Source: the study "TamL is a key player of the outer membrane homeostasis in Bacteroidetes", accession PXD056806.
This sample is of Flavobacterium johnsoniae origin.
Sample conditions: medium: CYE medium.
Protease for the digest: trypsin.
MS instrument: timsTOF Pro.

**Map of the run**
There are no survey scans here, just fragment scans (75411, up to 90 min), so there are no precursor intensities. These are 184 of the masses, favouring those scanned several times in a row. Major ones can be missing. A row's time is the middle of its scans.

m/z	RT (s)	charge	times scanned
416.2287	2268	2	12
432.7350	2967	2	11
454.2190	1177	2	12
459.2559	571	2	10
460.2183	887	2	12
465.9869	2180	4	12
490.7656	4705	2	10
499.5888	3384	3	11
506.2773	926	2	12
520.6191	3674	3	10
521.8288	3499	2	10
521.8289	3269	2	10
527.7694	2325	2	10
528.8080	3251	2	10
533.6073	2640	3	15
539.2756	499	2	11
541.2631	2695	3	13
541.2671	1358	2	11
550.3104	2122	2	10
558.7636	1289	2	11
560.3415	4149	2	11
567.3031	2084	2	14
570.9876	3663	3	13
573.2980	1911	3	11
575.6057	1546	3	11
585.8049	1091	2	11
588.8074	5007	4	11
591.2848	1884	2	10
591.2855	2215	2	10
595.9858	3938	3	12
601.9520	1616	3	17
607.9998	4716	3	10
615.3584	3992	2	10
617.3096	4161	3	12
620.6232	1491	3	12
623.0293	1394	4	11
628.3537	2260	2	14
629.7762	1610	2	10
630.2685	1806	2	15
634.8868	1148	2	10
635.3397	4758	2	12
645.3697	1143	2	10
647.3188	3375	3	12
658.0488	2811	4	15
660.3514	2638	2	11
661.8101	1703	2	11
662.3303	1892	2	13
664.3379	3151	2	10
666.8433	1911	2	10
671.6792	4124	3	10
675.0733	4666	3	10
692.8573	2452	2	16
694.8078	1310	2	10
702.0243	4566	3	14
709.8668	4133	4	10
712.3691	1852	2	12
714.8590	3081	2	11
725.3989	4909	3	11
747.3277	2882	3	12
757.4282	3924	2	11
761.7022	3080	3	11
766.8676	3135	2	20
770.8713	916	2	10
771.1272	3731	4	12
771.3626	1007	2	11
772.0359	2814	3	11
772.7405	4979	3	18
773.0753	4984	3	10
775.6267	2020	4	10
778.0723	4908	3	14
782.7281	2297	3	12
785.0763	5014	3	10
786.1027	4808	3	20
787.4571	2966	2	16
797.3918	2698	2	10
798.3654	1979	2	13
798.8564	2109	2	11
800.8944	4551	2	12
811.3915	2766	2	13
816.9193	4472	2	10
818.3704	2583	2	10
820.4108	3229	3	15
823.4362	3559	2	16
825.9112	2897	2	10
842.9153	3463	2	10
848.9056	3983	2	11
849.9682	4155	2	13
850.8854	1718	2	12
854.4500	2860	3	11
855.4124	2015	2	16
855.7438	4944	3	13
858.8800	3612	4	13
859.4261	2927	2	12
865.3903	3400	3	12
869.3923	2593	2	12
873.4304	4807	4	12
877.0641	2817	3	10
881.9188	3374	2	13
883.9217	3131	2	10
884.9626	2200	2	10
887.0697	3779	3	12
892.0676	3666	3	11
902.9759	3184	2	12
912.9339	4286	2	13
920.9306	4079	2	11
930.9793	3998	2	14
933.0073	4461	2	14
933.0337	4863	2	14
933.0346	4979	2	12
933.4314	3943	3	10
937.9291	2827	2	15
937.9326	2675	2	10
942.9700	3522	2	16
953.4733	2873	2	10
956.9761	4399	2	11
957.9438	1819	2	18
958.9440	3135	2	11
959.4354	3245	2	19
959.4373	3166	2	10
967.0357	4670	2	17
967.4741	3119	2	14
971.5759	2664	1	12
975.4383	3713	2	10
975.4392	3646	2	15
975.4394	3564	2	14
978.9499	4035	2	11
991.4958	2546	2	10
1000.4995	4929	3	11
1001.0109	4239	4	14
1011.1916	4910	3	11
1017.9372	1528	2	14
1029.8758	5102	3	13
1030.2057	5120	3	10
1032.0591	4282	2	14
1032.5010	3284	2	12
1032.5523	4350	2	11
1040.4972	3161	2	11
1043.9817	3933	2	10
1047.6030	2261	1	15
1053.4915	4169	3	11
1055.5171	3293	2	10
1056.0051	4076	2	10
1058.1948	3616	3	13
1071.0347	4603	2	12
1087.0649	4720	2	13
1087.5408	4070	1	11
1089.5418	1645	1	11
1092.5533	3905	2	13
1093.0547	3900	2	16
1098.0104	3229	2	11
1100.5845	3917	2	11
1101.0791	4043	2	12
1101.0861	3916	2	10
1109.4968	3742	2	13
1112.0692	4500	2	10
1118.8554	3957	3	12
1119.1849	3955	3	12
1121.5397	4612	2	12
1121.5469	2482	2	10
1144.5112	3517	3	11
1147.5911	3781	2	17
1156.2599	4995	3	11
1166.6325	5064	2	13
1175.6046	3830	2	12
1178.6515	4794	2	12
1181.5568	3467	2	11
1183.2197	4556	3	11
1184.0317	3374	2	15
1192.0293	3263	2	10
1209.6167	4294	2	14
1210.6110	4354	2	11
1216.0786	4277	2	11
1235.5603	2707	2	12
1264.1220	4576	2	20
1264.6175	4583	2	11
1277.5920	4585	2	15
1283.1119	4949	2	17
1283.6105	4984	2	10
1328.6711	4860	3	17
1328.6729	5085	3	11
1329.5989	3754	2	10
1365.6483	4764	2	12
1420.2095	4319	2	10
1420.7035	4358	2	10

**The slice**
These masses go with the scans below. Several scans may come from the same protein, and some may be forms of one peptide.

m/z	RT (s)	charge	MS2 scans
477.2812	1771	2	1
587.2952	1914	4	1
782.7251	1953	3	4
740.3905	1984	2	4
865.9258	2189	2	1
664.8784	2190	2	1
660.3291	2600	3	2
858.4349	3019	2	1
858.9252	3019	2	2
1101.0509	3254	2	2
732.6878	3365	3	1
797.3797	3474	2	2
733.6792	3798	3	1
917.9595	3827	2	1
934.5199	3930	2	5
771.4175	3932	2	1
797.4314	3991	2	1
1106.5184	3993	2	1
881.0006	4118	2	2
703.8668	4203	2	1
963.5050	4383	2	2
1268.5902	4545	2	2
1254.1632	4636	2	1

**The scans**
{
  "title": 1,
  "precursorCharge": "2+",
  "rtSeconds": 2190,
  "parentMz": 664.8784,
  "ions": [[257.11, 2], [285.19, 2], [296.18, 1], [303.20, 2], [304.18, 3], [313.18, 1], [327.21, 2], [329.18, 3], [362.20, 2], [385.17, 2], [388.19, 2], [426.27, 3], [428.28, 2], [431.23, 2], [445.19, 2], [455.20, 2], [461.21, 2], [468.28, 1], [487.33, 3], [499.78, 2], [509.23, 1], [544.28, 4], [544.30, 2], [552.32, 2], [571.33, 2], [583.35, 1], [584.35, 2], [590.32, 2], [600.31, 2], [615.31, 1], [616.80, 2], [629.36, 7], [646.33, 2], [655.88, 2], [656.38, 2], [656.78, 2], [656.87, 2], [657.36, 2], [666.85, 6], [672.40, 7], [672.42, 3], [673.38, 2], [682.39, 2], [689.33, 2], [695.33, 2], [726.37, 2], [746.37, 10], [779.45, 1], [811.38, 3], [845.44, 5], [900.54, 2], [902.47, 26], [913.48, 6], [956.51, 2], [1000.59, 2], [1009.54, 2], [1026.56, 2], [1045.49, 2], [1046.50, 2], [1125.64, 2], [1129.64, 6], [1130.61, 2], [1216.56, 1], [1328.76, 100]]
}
Interpretation: AKETNIANALVGK
Assignment confidence: 99%
Next best: none
Protein: SusC-like TonB-dependent receptor (Fjoh_0665, A5FM73)
Peak assignments:
303.20,y(3)
329.18,b(3)
487.33,y(5)
544.28,b(5)
584.35,y(6)-17
629.36,y(12)^2
655.88,precursor-18^2
656.38,precursor-18^2 iso1
657.36,b(6)
672.40,y(7)
913.48,b(9)
1000.59,y(10)
1009.54,b(10)-17
1026.56,b(10)
1125.64,b(11)
1129.64,y(11)
1328.76,precursor

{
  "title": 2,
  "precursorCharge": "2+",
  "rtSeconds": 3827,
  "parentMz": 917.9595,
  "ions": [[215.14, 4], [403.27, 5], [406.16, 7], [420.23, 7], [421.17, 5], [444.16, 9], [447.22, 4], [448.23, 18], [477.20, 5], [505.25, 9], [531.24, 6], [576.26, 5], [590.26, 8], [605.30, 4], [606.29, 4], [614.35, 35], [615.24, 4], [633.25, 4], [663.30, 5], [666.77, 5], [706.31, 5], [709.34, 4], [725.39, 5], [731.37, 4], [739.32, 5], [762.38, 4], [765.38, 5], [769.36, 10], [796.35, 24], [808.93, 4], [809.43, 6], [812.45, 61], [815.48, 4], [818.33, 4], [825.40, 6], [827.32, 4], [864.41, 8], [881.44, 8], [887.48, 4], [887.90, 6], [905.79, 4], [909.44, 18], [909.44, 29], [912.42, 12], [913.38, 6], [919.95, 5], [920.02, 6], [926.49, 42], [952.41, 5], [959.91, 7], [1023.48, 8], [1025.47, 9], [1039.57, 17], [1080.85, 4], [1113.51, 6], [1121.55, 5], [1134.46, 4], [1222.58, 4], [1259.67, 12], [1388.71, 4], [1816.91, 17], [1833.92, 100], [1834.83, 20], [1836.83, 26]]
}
Interpretation: AVFEEGYLNPTPIQEK
Assignment confidence: 90%
Next best: none
Protein: DEAD-box ATP-dependent RNA helicase RhpA (Fjoh_4573, A5FB52)
Peak assignments:
406.16,int(FEE)
447.22,b(4)
576.26,b(5)
614.35,y(5)
796.35,b(7)
812.45,y(7)
881.44,a(8)
909.44,b(8)
909.44,precursor-17^2
926.49,y(8)
1023.48,b(9)
1039.57,y(9)
1259.67,y(11)
1388.71,y(12)

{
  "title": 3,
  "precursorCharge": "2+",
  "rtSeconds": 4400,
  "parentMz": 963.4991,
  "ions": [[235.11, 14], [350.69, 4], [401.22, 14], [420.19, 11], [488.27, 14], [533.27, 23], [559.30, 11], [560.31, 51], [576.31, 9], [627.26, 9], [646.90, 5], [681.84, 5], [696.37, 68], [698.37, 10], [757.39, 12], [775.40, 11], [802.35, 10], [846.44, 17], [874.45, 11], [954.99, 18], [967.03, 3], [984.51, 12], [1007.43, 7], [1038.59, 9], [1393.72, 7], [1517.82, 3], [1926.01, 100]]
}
Interpretation: SFNAILQ[Deamidated]DIQVHPVTDK
Assignment confidence: 75%
Next best: SFNAILQDIQ[Deamidated]VHPVTDK (prob. 15%)
The doubt is over which residue is modified.
Protein: Large ribosomal subunit protein bL25 (rplY, A5FKV4)
Peak assignments (best match):
235.11,b(2)
420.19,b(4)
533.27,b(5)
559.30,y(5)
576.31,y(10)^2
696.37,y(6)
757.39,b(7)-18
775.40,b(7)
846.44,y(15)^2
954.99,precursor-17^2
1393.72,y(12)

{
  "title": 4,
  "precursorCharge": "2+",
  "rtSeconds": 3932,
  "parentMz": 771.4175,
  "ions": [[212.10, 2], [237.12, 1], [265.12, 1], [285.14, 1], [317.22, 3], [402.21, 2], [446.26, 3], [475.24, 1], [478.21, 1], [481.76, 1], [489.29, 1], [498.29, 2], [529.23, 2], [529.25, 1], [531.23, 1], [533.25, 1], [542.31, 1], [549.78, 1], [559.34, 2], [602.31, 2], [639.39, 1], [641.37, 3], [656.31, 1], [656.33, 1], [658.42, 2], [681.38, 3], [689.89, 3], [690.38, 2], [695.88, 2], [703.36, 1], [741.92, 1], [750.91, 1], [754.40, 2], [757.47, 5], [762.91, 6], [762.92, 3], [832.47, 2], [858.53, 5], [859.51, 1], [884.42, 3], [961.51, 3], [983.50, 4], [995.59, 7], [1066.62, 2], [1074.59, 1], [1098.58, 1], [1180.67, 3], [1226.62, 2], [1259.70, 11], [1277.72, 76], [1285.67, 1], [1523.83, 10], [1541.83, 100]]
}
Interpretation: YTPNAHTVVIELGK
Assignment confidence: 99%
Next best: none
Protein: Large ribosomal subunit protein bL25 (rplY, A5FKV4)
Peak assignments:
265.12,b(2)
317.22,y(3)
446.26,y(4)
489.29,y(9)-18^2
498.29,y(9)^2
529.23,b(5)-18
542.31,y(5)-17
559.34,y(5)
658.42,y(6)
681.38,y(13)-17^2
689.89,y(13)^2
757.47,y(7)
762.91,precursor-17^2
858.53,y(8)
884.42,b(8)
983.50,b(9)
995.59,y(9)
1066.62,y(10)
1180.67,y(11)
1259.70,y(12)-18
1277.72,y(12)
1541.83,precursor

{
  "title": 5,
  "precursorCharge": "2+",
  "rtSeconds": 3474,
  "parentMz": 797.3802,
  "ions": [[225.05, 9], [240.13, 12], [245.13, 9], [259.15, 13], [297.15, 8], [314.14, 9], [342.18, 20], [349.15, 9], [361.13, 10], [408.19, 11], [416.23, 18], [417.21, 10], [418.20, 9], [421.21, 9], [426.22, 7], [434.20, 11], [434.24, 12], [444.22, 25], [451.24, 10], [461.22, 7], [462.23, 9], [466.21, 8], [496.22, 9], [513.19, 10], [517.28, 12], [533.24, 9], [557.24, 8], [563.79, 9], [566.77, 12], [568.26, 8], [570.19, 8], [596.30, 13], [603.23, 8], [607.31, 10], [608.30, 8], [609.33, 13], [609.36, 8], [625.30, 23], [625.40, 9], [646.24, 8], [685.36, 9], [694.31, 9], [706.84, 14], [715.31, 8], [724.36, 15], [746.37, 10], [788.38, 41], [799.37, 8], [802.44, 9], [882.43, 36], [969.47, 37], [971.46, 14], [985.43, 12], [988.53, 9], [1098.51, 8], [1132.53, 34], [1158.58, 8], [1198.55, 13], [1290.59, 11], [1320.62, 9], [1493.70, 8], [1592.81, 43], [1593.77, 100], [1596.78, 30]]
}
Interpretation: FGGSLYSGTDLYGTR
Assignment confidence: 99%
Next best: none
Protein: SusC-like TonB-dependent receptor (Fjoh_0665, A5FM73)
Peak assignments:
349.15,b(4)
361.13,int(SGTD)
421.21,int(GSLY)
434.24,a(5)
444.22,b(5)-18
462.23,b(5)
566.77,y(10)^2
609.33,y(5)
625.30,b(6)
694.31,b(7)-18
724.36,y(6)
788.38,precursor-18^2
882.43,y(8)
969.47,y(9)
985.43,b(10)
1098.51,b(11)
1132.53,y(10)

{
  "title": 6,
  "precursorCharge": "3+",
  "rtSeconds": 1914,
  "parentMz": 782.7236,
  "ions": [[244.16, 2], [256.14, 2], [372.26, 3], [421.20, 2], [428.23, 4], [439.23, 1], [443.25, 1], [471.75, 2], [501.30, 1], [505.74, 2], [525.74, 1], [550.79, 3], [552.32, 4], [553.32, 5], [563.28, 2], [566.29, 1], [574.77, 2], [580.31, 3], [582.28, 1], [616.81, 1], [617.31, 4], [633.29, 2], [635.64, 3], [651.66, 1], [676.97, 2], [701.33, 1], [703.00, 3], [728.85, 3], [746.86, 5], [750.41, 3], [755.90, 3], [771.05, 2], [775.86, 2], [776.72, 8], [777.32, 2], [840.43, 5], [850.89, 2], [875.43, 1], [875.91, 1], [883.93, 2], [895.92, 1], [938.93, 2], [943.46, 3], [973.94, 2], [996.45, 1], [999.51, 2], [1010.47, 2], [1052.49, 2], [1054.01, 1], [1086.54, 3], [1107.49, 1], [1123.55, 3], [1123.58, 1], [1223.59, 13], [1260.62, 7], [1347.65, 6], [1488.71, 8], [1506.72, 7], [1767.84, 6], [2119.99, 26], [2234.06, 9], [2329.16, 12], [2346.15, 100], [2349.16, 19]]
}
Interpretation: IITDHPYPWHSGSPEAGEKPK
Assignment confidence: 99%
Next best: none
Protein: DEAD-box ATP-dependent RNA helicase RhpA (Fjoh_4573, A5FB52)
Peak assignments:
244.16,y(2)
372.26,y(3)
421.20,int(PWH)
428.23,y(8)^2
443.25,b(4)
471.75,y(9)^2
501.30,y(4)
552.32,a(5)
580.31,b(5)
776.72,precursor-18^3
840.43,b(7)
875.43,y(16)-17^2
883.93,y(16)^2
943.46,y(17)-18^2
999.51,y(10)
1086.54,y(11)
1123.55,b(9)
1223.59,y(12)
1260.62,b(10)
1347.65,b(11)
1488.71,y(14)-18
1506.72,y(14)
2119.99,y(19)
2346.15,precursor

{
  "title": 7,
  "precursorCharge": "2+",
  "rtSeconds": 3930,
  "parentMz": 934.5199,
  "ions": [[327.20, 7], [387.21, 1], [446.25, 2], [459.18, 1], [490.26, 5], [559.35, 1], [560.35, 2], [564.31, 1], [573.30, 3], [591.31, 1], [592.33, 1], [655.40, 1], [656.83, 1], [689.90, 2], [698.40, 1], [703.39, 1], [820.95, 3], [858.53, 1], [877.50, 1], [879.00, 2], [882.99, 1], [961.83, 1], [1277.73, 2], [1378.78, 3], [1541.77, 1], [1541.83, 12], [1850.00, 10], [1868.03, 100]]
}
Against scan 4, this peptide measures about 326.20 Da heavier. Shared peaks include that scan's y(4), y(5), y(8), y(12) and y(13)^2. Moved by the same mass: scan 4's b(2) to 591.31 (b(5) here).
Interpretation: NLVYTPNAHTVVIELGK
Assignment confidence: 99%
Next best: none
Protein: Large ribosomal subunit protein bL25 (rplY, A5FKV4)
Peak assignments:
327.20,b(3)
446.25,y(4)
490.26,b(4)
559.35,y(5)
573.30,b(5)-18
591.31,b(5)
689.90,y(13)^2
703.39,b(13)-17^2
820.95,y(15)^2
858.53,y(8)
877.50,y(16)^2
1277.73,y(12)
1378.78,y(13)
1541.83,y(14)
1868.03,precursor

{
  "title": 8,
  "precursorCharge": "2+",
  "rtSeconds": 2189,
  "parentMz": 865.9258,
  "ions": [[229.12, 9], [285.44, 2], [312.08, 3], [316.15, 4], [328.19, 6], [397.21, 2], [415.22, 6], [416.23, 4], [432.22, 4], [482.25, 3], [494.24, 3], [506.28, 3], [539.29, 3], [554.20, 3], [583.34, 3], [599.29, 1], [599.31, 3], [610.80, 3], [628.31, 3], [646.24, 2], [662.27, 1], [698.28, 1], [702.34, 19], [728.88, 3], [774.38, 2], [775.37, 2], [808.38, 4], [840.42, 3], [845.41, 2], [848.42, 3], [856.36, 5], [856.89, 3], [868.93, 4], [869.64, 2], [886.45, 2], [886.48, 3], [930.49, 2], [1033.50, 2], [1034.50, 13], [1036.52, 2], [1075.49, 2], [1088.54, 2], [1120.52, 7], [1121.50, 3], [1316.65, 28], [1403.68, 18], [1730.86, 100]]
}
Interpretation: VEVSPVSSTAENVEQR
Assignment confidence: 99%
Next best: none
Protein: DEAD-box ATP-dependent RNA helicase RhpA (Fjoh_4573, A5FB52)
Peak assignments:
229.12,b(2)
328.19,b(3)
397.21,b(4)-18
415.22,b(4)
432.22,y(3)
628.31,y(5)-17
702.34,y(13)^2
774.38,y(6)
845.41,y(7)
886.45,b(9)
1033.50,y(9)
1120.52,y(10)
1316.65,y(12)
1403.68,y(13)
1730.86,precursor

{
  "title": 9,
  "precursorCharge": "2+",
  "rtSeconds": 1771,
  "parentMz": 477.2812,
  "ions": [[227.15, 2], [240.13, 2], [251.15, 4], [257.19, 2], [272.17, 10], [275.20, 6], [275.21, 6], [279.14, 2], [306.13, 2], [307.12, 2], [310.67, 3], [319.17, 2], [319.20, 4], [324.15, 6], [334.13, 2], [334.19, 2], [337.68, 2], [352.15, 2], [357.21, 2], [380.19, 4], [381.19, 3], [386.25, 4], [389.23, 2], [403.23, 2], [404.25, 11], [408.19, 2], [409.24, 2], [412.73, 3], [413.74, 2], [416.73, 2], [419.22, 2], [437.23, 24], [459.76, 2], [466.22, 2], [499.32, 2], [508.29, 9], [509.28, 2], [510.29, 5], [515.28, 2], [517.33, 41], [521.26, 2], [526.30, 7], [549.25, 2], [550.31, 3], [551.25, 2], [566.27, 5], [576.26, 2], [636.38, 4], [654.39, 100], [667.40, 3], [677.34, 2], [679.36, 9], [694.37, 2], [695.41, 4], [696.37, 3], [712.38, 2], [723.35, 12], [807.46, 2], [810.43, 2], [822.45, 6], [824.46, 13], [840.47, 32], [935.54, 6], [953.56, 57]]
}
Interpretation: HWIELKK
Assignment confidence: 60%
Next best: none
Protein: Uncharacterized protein (BKM63_20710, A0A1J7C281), if the peptide is right
Peak assignments:
275.21,y(2)
306.13,b(2)-18
324.15,b(2)
409.24,a(3)
419.22,b(3)-18
437.23,b(3)
517.33,y(4)
566.27,b(4)
679.36,b(5)
953.56,precursor

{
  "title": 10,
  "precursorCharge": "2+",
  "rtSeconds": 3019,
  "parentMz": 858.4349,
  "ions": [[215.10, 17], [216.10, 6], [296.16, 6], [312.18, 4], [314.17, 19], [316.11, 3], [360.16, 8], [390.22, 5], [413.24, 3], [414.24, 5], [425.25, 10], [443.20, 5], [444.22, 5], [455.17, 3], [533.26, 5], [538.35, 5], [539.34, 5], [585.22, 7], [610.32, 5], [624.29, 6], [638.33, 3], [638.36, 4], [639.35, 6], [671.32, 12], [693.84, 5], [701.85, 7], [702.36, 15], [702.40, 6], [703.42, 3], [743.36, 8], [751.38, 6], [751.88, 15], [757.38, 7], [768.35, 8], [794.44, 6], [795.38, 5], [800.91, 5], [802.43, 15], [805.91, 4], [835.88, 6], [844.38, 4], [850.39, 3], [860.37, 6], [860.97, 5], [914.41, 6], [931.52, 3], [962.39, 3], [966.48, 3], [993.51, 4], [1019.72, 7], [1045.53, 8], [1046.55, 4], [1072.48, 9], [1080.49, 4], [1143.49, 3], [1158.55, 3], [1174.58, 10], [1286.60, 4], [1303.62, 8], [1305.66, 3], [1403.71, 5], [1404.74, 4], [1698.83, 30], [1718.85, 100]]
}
Interpretation: DVVVEENETYIIHR
Assignment confidence: 99%
Next best: none
Protein: DUF3857 domain-containing protein (Fjoh_1568, A5FJM6)
Peak assignments:
215.10,b(2)
296.16,b(3)-18
312.18,y(2)
314.17,b(3)
413.24,b(4)
425.25,y(3)
538.35,y(4)
671.32,b(6)
701.85,y(11)^2
751.38,y(12)^2
768.35,b(7)-17
800.91,y(13)^2
914.41,b(8)
931.52,y(7)
1045.53,y(8)
1174.58,y(9)
1286.60,y(10)-17
1303.62,y(10)

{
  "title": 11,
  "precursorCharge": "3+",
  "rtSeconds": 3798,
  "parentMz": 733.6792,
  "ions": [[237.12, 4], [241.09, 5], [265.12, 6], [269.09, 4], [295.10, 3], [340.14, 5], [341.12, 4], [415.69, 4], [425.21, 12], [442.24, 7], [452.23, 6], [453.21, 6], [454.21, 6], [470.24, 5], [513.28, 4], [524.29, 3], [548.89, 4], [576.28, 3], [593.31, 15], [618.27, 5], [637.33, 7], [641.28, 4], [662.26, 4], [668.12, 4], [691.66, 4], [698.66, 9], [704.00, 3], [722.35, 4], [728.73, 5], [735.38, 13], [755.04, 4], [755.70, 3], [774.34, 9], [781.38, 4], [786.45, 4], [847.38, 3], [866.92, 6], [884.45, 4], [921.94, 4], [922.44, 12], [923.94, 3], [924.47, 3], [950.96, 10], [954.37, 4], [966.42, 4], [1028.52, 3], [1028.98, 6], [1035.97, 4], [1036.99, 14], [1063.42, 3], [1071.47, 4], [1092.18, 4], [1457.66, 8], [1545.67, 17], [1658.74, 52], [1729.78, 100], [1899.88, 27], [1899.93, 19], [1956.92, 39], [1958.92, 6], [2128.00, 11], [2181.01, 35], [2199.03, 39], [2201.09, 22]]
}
Interpretation: AGNGGIAISFC[Carbamidomethyl]GKDEEPYWK
Assignment confidence: 99%
Next best: none
Protein: DEAD-box ATP-dependent RNA helicase RhpA (Fjoh_4573, A5FB52)
Peak assignments:
442.24,a(6)
452.23,b(6)-18
453.21,b(6)-17
470.24,b(6)
576.28,y(9)^2
593.31,y(4)
637.33,b(8)-17
722.35,y(5)
921.94,y(15)^2
966.42,y(7)
1035.97,y(18)^2
1545.67,y(12)
1658.74,y(13)
1729.78,y(14)
1899.88,y(16)
1956.92,y(17)
2128.00,y(19)
2199.03,precursor

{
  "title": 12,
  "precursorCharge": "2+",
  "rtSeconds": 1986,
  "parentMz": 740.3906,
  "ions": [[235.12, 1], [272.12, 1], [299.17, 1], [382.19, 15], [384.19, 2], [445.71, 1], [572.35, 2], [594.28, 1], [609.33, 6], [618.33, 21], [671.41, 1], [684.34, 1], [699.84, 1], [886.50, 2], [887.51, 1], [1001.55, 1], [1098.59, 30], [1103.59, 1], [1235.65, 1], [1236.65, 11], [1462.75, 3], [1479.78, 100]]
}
Interpretation: IMHPDNTVVAQVR
Assignment confidence: 99%
Next best: none
Protein: Large ribosomal subunit protein bL25 (rplY, A5FKV4)
Peak assignments:
299.17,int(VAQ)
382.19,b(3)
445.71,b(8)-18^2
572.35,y(5)
594.28,b(5)
609.33,y(11)-18^2
618.33,y(11)^2
671.41,y(6)
886.50,y(8)
1001.55,y(9)
1098.59,y(10)
1235.65,y(11)
1479.78,precursor

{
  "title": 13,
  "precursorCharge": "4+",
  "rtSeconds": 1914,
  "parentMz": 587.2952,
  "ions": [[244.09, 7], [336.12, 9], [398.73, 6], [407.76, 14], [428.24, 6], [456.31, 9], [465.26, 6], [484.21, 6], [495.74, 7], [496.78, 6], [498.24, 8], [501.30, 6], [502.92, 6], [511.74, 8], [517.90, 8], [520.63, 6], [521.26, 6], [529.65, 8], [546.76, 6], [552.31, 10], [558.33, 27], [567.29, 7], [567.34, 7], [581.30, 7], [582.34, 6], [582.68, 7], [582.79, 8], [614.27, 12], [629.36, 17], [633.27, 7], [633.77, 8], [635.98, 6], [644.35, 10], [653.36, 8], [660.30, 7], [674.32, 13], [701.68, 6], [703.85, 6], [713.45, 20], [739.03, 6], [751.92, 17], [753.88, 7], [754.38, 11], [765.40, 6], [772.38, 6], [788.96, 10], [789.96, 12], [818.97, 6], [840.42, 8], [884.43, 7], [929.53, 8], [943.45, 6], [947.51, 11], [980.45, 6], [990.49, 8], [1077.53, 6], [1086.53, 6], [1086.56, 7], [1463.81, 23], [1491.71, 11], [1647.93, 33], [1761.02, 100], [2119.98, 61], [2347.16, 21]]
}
The same neutral mass as scan 6, at another charge and at about the same time. Shared peaks include scan 6's b(7), y(4), y(8)^2, y(11) and y(19).
Interpretation: IITDHPYPWHSGSPEAGEKPK
Assignment confidence: 90%
Next best: none
Protein: DEAD-box ATP-dependent RNA helicase RhpA (Fjoh_4573, A5FB52)
Peak assignments:
428.24,y(8)^2
501.30,y(4)
502.92,y(14)^3
558.33,y(5)
582.79,precursor-18^4
629.36,y(6)
674.32,b(11)^2
701.68,b(19)^3
753.88,y(14)^2
754.38,y(14)^2 iso1
840.42,b(7)
943.45,y(17)-18^2
1086.53,y(11)
1491.71,b(13)
2119.98,y(19)

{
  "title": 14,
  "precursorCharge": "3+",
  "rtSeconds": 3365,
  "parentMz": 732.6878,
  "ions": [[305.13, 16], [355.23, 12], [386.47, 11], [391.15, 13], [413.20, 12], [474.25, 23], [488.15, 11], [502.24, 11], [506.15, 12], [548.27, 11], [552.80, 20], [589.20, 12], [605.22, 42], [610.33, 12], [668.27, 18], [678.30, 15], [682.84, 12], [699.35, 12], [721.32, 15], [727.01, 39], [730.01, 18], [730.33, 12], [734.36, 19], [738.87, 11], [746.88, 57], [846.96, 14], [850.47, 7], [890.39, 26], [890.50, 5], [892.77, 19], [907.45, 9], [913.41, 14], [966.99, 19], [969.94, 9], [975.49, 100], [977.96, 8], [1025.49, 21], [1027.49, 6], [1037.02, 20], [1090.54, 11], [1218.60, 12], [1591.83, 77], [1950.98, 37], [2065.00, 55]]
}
Interpretation: MDGSDVVQFDGVARPYSPQK
Assignment confidence: 90%
Next best: none
Protein: SusC-like TonB-dependent receptor (Fjoh_0665, A5FM73)
Peak assignments:
488.15,b(5)-18
506.15,b(5)
605.22,b(6)
682.84,y(12)^2
727.01,precursor-17^3
730.33,b(14)-18^2
746.88,y(13)^2
966.99,y(18)-17^2
975.49,y(18)^2
1591.83,y(14)
2065.00,y(19)

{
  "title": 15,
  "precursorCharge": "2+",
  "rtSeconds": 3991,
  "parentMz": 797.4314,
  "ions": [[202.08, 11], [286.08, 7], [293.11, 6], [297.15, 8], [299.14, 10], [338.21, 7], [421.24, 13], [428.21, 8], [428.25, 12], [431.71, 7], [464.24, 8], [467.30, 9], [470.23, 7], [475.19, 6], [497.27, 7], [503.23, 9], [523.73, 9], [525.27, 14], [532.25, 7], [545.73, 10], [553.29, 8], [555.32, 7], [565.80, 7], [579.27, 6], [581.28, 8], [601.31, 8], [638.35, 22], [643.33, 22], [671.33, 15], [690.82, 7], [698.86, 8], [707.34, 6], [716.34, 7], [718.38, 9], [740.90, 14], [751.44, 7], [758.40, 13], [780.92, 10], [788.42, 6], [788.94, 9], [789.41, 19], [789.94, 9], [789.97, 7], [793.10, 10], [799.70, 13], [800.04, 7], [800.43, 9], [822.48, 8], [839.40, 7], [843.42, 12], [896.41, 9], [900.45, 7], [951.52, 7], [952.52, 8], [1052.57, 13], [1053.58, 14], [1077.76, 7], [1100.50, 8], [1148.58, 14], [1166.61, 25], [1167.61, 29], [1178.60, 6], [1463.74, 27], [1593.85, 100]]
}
Interpretation: ISNLNTEAILNYTK
Assignment confidence: 50%
Next best: LSNLNTEAILNYTK (prob. 50%)
The sequence fits with Ile and with Leu.
Protein: SusC-like TonB-dependent receptor (Fjoh_0665, A5FM73)
Peak assignments (best match):
297.15,b(3)-18
428.25,b(4)
525.27,y(4)
638.35,y(5)
643.33,b(6)
740.90,y(13)^2
751.44,y(6)
788.42,precursor-18^2
822.48,y(7)
843.42,b(8)
951.52,y(8)
952.52,y(8) iso1
1052.57,y(9)
1053.58,y(9) iso1
1148.58,y(10)-18
1166.61,y(10)
1167.61,y(10) iso1
1463.74,y(13)-17
1593.85,precursor

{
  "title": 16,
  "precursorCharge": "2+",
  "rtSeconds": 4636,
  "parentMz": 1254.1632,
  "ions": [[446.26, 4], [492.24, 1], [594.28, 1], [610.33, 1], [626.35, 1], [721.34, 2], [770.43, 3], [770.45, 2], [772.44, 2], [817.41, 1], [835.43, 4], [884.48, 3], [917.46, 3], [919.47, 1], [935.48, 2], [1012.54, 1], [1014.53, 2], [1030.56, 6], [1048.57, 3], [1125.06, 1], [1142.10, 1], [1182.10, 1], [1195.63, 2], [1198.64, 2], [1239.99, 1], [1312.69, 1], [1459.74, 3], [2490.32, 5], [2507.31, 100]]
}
Interpretation: YTNLTQLTIFGGVSQNPQVDALK
Assignment confidence: 90%
Next best: none
Protein: DEAD-box ATP-dependent RNA helicase RhpA (Fjoh_4573, A5FB52)
Peak assignments:
446.26,y(4)
492.24,b(4)
721.34,b(6)
770.45,y(7)
817.41,b(7)-17
884.48,y(8)
917.46,b(8)-18
935.48,b(8)
1012.54,y(9)
1030.56,b(9)-18
1048.57,b(9)
1195.63,b(10)
1198.64,y(11)
1312.69,y(13)
1459.74,y(14)
2507.31,precursor

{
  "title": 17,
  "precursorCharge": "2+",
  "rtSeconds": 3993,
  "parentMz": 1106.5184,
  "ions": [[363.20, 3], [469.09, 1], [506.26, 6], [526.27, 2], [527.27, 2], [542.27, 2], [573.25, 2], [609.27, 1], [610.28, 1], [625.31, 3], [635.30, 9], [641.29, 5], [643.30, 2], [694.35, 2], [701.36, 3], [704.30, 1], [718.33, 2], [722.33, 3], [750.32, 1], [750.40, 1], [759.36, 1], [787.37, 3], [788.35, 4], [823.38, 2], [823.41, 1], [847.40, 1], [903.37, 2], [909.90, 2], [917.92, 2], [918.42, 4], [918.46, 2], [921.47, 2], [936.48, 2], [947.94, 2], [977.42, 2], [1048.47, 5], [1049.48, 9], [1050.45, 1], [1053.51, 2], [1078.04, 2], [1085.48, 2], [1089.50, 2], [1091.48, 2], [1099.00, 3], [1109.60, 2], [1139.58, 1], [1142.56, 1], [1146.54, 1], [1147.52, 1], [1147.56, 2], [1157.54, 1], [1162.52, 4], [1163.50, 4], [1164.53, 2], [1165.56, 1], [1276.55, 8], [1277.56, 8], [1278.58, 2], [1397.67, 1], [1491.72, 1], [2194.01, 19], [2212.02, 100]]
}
Interpretation: YTIQESTINNPYFDYTSR
Assignment confidence: 99%
Next best: none
Protein: DUF3857 domain-containing protein (Fjoh_1568, A5FJM6)
Peak assignments:
363.20,y(3)
506.26,b(4)
526.27,y(4)
573.25,y(9)-17^2
635.30,b(5)
641.29,y(5)
722.33,b(6)
788.35,y(6)
823.38,b(7)
917.92,y(15)^2
918.42,y(15)^2 iso1
918.46,b(8)-18
936.48,b(8)
1048.47,y(8)
1146.54,b(10)-18
1147.52,b(10)-17
1162.52,y(9)
1276.55,y(10)
1277.56,y(10) iso1
2212.02,precursor

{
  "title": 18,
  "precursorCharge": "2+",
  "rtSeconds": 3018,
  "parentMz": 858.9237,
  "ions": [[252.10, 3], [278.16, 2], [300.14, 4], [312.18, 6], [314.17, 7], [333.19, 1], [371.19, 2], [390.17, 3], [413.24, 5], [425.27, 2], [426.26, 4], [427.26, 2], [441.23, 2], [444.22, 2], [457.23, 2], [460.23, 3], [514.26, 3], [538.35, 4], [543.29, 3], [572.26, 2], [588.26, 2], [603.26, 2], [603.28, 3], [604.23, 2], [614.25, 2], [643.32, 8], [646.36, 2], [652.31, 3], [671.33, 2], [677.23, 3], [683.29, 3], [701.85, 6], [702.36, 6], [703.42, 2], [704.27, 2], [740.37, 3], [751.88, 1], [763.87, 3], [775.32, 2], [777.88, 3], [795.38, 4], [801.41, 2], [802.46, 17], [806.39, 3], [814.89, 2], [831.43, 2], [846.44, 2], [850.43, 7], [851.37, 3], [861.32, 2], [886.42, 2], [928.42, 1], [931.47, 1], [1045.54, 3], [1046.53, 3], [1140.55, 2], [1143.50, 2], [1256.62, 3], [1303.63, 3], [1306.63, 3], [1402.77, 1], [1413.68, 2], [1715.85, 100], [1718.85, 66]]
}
Relative to scan 10, the neutral mass is about 0.98 Da heavier. Recurring here: scan 10's b(3), b(4), b(6), y(2) and y(4). Moved by the same mass, divided by the ion's charge: that scan's y(12)^2 to 751.88, y(13)^2 to 801.41.
Interpretation: DVVVEEN[Deamidated]ETYIIHR
Assignment confidence: 85%
Next best: DVVVEENETYIIHR picked at isotope +1 (prob. 10%)
Deamidation and a 13C precursor both add about 1 Da.
Protein: DUF3857 domain-containing protein (Fjoh_1568, A5FJM6)
Peak assignments (best match):
312.18,y(2)
314.17,b(3)
413.24,b(4)
425.27,y(3)
538.35,y(4)
671.33,b(6)
702.36,y(11)^2
751.88,y(12)^2
801.41,y(13)^2
802.46,y(6)
850.43,precursor-17^2
1046.53,y(8)

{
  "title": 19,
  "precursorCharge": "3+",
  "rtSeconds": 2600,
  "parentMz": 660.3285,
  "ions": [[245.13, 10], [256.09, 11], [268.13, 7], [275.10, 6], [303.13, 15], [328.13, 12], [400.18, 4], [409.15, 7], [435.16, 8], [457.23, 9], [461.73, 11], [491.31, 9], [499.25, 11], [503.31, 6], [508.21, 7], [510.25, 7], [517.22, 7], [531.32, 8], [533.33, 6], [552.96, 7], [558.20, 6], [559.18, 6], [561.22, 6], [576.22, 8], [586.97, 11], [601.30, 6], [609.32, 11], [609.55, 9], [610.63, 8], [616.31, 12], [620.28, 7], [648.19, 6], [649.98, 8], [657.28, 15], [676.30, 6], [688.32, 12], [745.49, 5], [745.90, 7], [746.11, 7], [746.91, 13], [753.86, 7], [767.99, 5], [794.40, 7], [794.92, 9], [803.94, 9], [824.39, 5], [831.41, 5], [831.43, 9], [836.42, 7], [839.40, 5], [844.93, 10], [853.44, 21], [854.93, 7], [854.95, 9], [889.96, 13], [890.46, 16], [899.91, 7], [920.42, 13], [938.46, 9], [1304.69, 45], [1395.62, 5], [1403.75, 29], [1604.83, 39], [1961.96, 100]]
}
Interpretation: DSATNSVSEPFVKDQINK
Assignment confidence: 90%
Next best: none
Protein: Uncharacterized protein (SAMN05444388_10424, A0A1M5M2F8)
Peak assignments:
256.09,b(3)-18
576.22,b(6)
609.32,y(10)^2
657.28,b(7)-18
745.90,y(13)^2
794.40,y(14)-17^2
844.93,y(15)-17^2
853.44,y(15)^2
1304.69,y(11)
1403.75,y(12)
1604.83,y(14)

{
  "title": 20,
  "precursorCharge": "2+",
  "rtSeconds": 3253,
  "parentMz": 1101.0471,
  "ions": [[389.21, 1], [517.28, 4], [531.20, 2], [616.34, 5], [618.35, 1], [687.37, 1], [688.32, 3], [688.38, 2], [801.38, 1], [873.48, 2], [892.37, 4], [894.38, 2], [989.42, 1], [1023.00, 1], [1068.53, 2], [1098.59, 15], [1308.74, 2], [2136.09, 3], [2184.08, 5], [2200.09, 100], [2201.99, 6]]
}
Interpretation: GVITDSDGM[Oxidation]PLPGASVAVQGGQK picked at isotope +1
Assignment confidence: 90%
Next best: none
Protein: SusC-like TonB-dependent receptor (Fjoh_4559, A5FB67)
Peak assignments:
389.21,y(4)
517.28,y(5)
616.34,y(6)
687.37,y(7)
688.32,b(7)
688.38,y(7) iso1
873.48,y(9)
892.37,b(9)
989.42,b(10)
1098.59,y(12)
1308.74,y(14)
2200.09,precursor

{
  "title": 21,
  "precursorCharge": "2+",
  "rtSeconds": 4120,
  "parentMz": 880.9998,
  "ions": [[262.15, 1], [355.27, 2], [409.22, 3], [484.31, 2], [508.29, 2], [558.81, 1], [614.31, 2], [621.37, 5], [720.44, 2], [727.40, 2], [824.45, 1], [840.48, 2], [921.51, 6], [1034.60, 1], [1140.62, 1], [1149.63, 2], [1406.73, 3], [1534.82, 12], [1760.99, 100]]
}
Interpretation: LIKEENLSNVLVFSR
Assignment confidence: 99%
Next best: none
Protein: DEAD-box ATP-dependent RNA helicase RhpA (Fjoh_4573, A5FB52)
Peak assignments:
262.15,y(2)
355.27,b(3)
409.22,y(3)
484.31,b(4)
508.29,y(4)
621.37,y(5)
720.44,y(6)
727.40,b(6)
824.45,y(14)^2
840.48,b(7)
921.51,y(8)
1034.60,y(9)
1140.62,b(10)
1406.73,y(12)
1534.82,y(13)
1760.99,precursor

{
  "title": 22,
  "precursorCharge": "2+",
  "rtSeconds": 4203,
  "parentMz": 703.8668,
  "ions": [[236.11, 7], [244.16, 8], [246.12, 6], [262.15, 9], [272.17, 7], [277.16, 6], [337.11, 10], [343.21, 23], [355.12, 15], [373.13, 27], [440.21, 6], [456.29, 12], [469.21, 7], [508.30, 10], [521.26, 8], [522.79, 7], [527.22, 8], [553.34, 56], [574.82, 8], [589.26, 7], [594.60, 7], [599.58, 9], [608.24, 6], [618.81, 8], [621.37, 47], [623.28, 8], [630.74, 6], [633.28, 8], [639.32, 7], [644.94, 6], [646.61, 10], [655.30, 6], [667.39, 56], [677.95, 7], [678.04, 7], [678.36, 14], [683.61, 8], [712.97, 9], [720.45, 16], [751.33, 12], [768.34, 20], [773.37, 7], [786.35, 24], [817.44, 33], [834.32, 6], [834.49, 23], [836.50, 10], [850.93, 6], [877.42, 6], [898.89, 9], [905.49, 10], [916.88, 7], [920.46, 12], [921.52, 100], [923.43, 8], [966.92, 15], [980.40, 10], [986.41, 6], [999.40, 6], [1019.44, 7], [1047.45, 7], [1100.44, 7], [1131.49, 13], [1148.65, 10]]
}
Compared with scan 21, this peptide measures about 354.27 Da lighter. Shared peaks include that scan's y(2), y(4), y(5), y(6) and y(8). Moved by the same mass: scan 21's b(6) to 373.13 (b(3) here), b(10) to 786.35 (b(7) here).
Interpretation: EENLSNVLVFSR
Assignment confidence: 99%
Next best: none
Protein: DEAD-box ATP-dependent RNA helicase RhpA (Fjoh_4573, A5FB52)
Peak assignments:
262.15,y(2)
355.12,b(3)-18
373.13,b(3)
508.30,y(4)
574.82,y(10)^2
621.37,y(5)
720.45,y(6)
768.34,b(7)-18
786.35,b(7)
834.49,y(7)
921.52,y(8)
1148.65,y(10)

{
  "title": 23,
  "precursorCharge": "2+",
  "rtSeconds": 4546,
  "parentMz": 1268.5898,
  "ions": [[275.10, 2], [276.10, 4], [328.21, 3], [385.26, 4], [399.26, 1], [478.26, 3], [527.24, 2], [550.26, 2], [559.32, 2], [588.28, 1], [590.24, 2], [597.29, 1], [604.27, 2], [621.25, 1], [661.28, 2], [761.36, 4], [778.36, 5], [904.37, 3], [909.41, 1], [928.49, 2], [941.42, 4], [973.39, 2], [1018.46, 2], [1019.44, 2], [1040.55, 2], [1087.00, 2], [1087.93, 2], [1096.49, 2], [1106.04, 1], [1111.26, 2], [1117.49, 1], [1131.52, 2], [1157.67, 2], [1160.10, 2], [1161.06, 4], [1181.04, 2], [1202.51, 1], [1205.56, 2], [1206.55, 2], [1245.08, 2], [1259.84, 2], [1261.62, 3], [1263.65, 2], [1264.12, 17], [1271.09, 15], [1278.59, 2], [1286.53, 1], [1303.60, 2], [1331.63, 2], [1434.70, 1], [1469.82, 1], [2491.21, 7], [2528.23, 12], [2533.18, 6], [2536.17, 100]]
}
Interpretation: IGDEYTVYYTSILNDDDSSPLR
Assignment confidence: 90%
Next best: none
Protein: Uncharacterized protein (SAMN05444388_10424, A0A1M5M2F8)
Peak assignments:
385.26,y(3)
559.32,y(5)
661.28,b(6)-18
778.36,b(7)
941.42,b(8)
1018.46,y(9)
1131.52,y(10)
1331.63,y(12)
2536.17,precursor

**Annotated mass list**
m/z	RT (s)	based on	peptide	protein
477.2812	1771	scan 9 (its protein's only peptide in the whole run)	HWIELKK (uncertain)	Uncharacterized protein (A0A1J7C281), if the peptide is right (rests on one peptide)
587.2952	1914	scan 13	IITDHPYPWHSGSPEAGEKPK	DEAD-box ATP-dependent RNA helicase RhpA (A5FB52)
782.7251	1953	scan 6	IITDHPYPWHSGSPEAGEKPK	DEAD-box ATP-dependent RNA helicase RhpA (A5FB52)
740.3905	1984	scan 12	IMHPDNTVVAQVR	rplY
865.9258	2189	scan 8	VEVSPVSSTAENVEQR	DEAD-box ATP-dependent RNA helicase RhpA (A5FB52)
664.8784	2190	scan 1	AKETNIANALVGK	SusC-like TonB-dependent receptor (A5FM73)
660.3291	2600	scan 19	DSATNSVSEPFVKDQINK	Uncharacterized protein (A0A1M5M2F8)
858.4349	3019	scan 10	DVVVEENETYIIHR	DUF3857 domain-containing protein (A5FJM6)
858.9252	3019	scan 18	DVVVEEN[Deamidated]ETYIIHR	DUF3857 domain-containing protein (A5FJM6)
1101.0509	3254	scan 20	GVITDSDGM[Oxidation]PLPGASVAVQGGQK picked at isotope +1	SusC-like TonB-dependent receptor (A5FB67)
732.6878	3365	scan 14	MDGSDVVQFDGVARPYSPQK	SusC-like TonB-dependent receptor (A5FM73)
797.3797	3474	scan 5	FGGSLYSGTDLYGTR	SusC-like TonB-dependent receptor (A5FM73)
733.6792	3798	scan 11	AGNGGIAISFC[Carbamidomethyl]GKDEEPYWK	DEAD-box ATP-dependent RNA helicase RhpA (A5FB52)
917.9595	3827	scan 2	AVFEEGYLNPTPIQEK	DEAD-box ATP-dependent RNA helicase RhpA (A5FB52)
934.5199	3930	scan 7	NLVYTPNAHTVVIELGK	rplY
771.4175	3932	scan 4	YTPNAHTVVIELGK	rplY
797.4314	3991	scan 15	ISNLNTEAILNYTK (I or L uncertain)	SusC-like TonB-dependent receptor (A5FM73)
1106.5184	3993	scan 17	YTIQESTINNPYFDYTSR	DUF3857 domain-containing protein (A5FJM6)
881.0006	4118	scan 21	LIKEENLSNVLVFSR	DEAD-box ATP-dependent RNA helicase RhpA (A5FB52)
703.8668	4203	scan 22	EENLSNVLVFSR	DEAD-box ATP-dependent RNA helicase RhpA (A5FB52)
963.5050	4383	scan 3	SFNAILQ[Deamidated]DIQVHPVTDK (site uncertain)	rplY
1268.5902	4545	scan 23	IGDEYTVYYTSILNDDDSSPLR	Uncharacterized protein (A0A1M5M2F8)
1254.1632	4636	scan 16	YTNLTQLTIFGGVSQNPQVDALK	DEAD-box ATP-dependent RNA helicase RhpA (A5FB52)

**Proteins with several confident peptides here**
- Scans 1, 5, 14 and 15: 4 peptides of SusC-like TonB-dependent receptor (Fjoh_0665, A5FM73). These scans cover residues 149-161, 325-344, 539-552 and 903-917 of its 1051 residues.
- Scans 2, 6, 8, 11, 13, 16, 21 and 22: 7 peptides of DEAD-box ATP-dependent RNA helicase RhpA (Fjoh_4573, A5FB52). These scans cover residues 15-30, 101-123, 208-223, 239-253, 339-358 and 370-390 of its 415 residues.
- Scans 3, 4, 7 and 12: 4 peptides of Large ribosomal subunit protein bL25 (rplY, A5FKV4). These scans cover residues 50-66, 69-85 and 166-178 of its 203 residues.
- Scans 10, 17 and 18: 2 peptides of DUF3857 domain-containing protein (Fjoh_1568, A5FJM6). These scans cover residues 85-98 and 590-607 of its 673 residues.
- Scans 19 and 23: 2 peptides of Uncharacterized protein (SAMN05444388_10424, A0A1M5M2F8). These scans cover residues 42-63 and 127-144 of its 148 residues.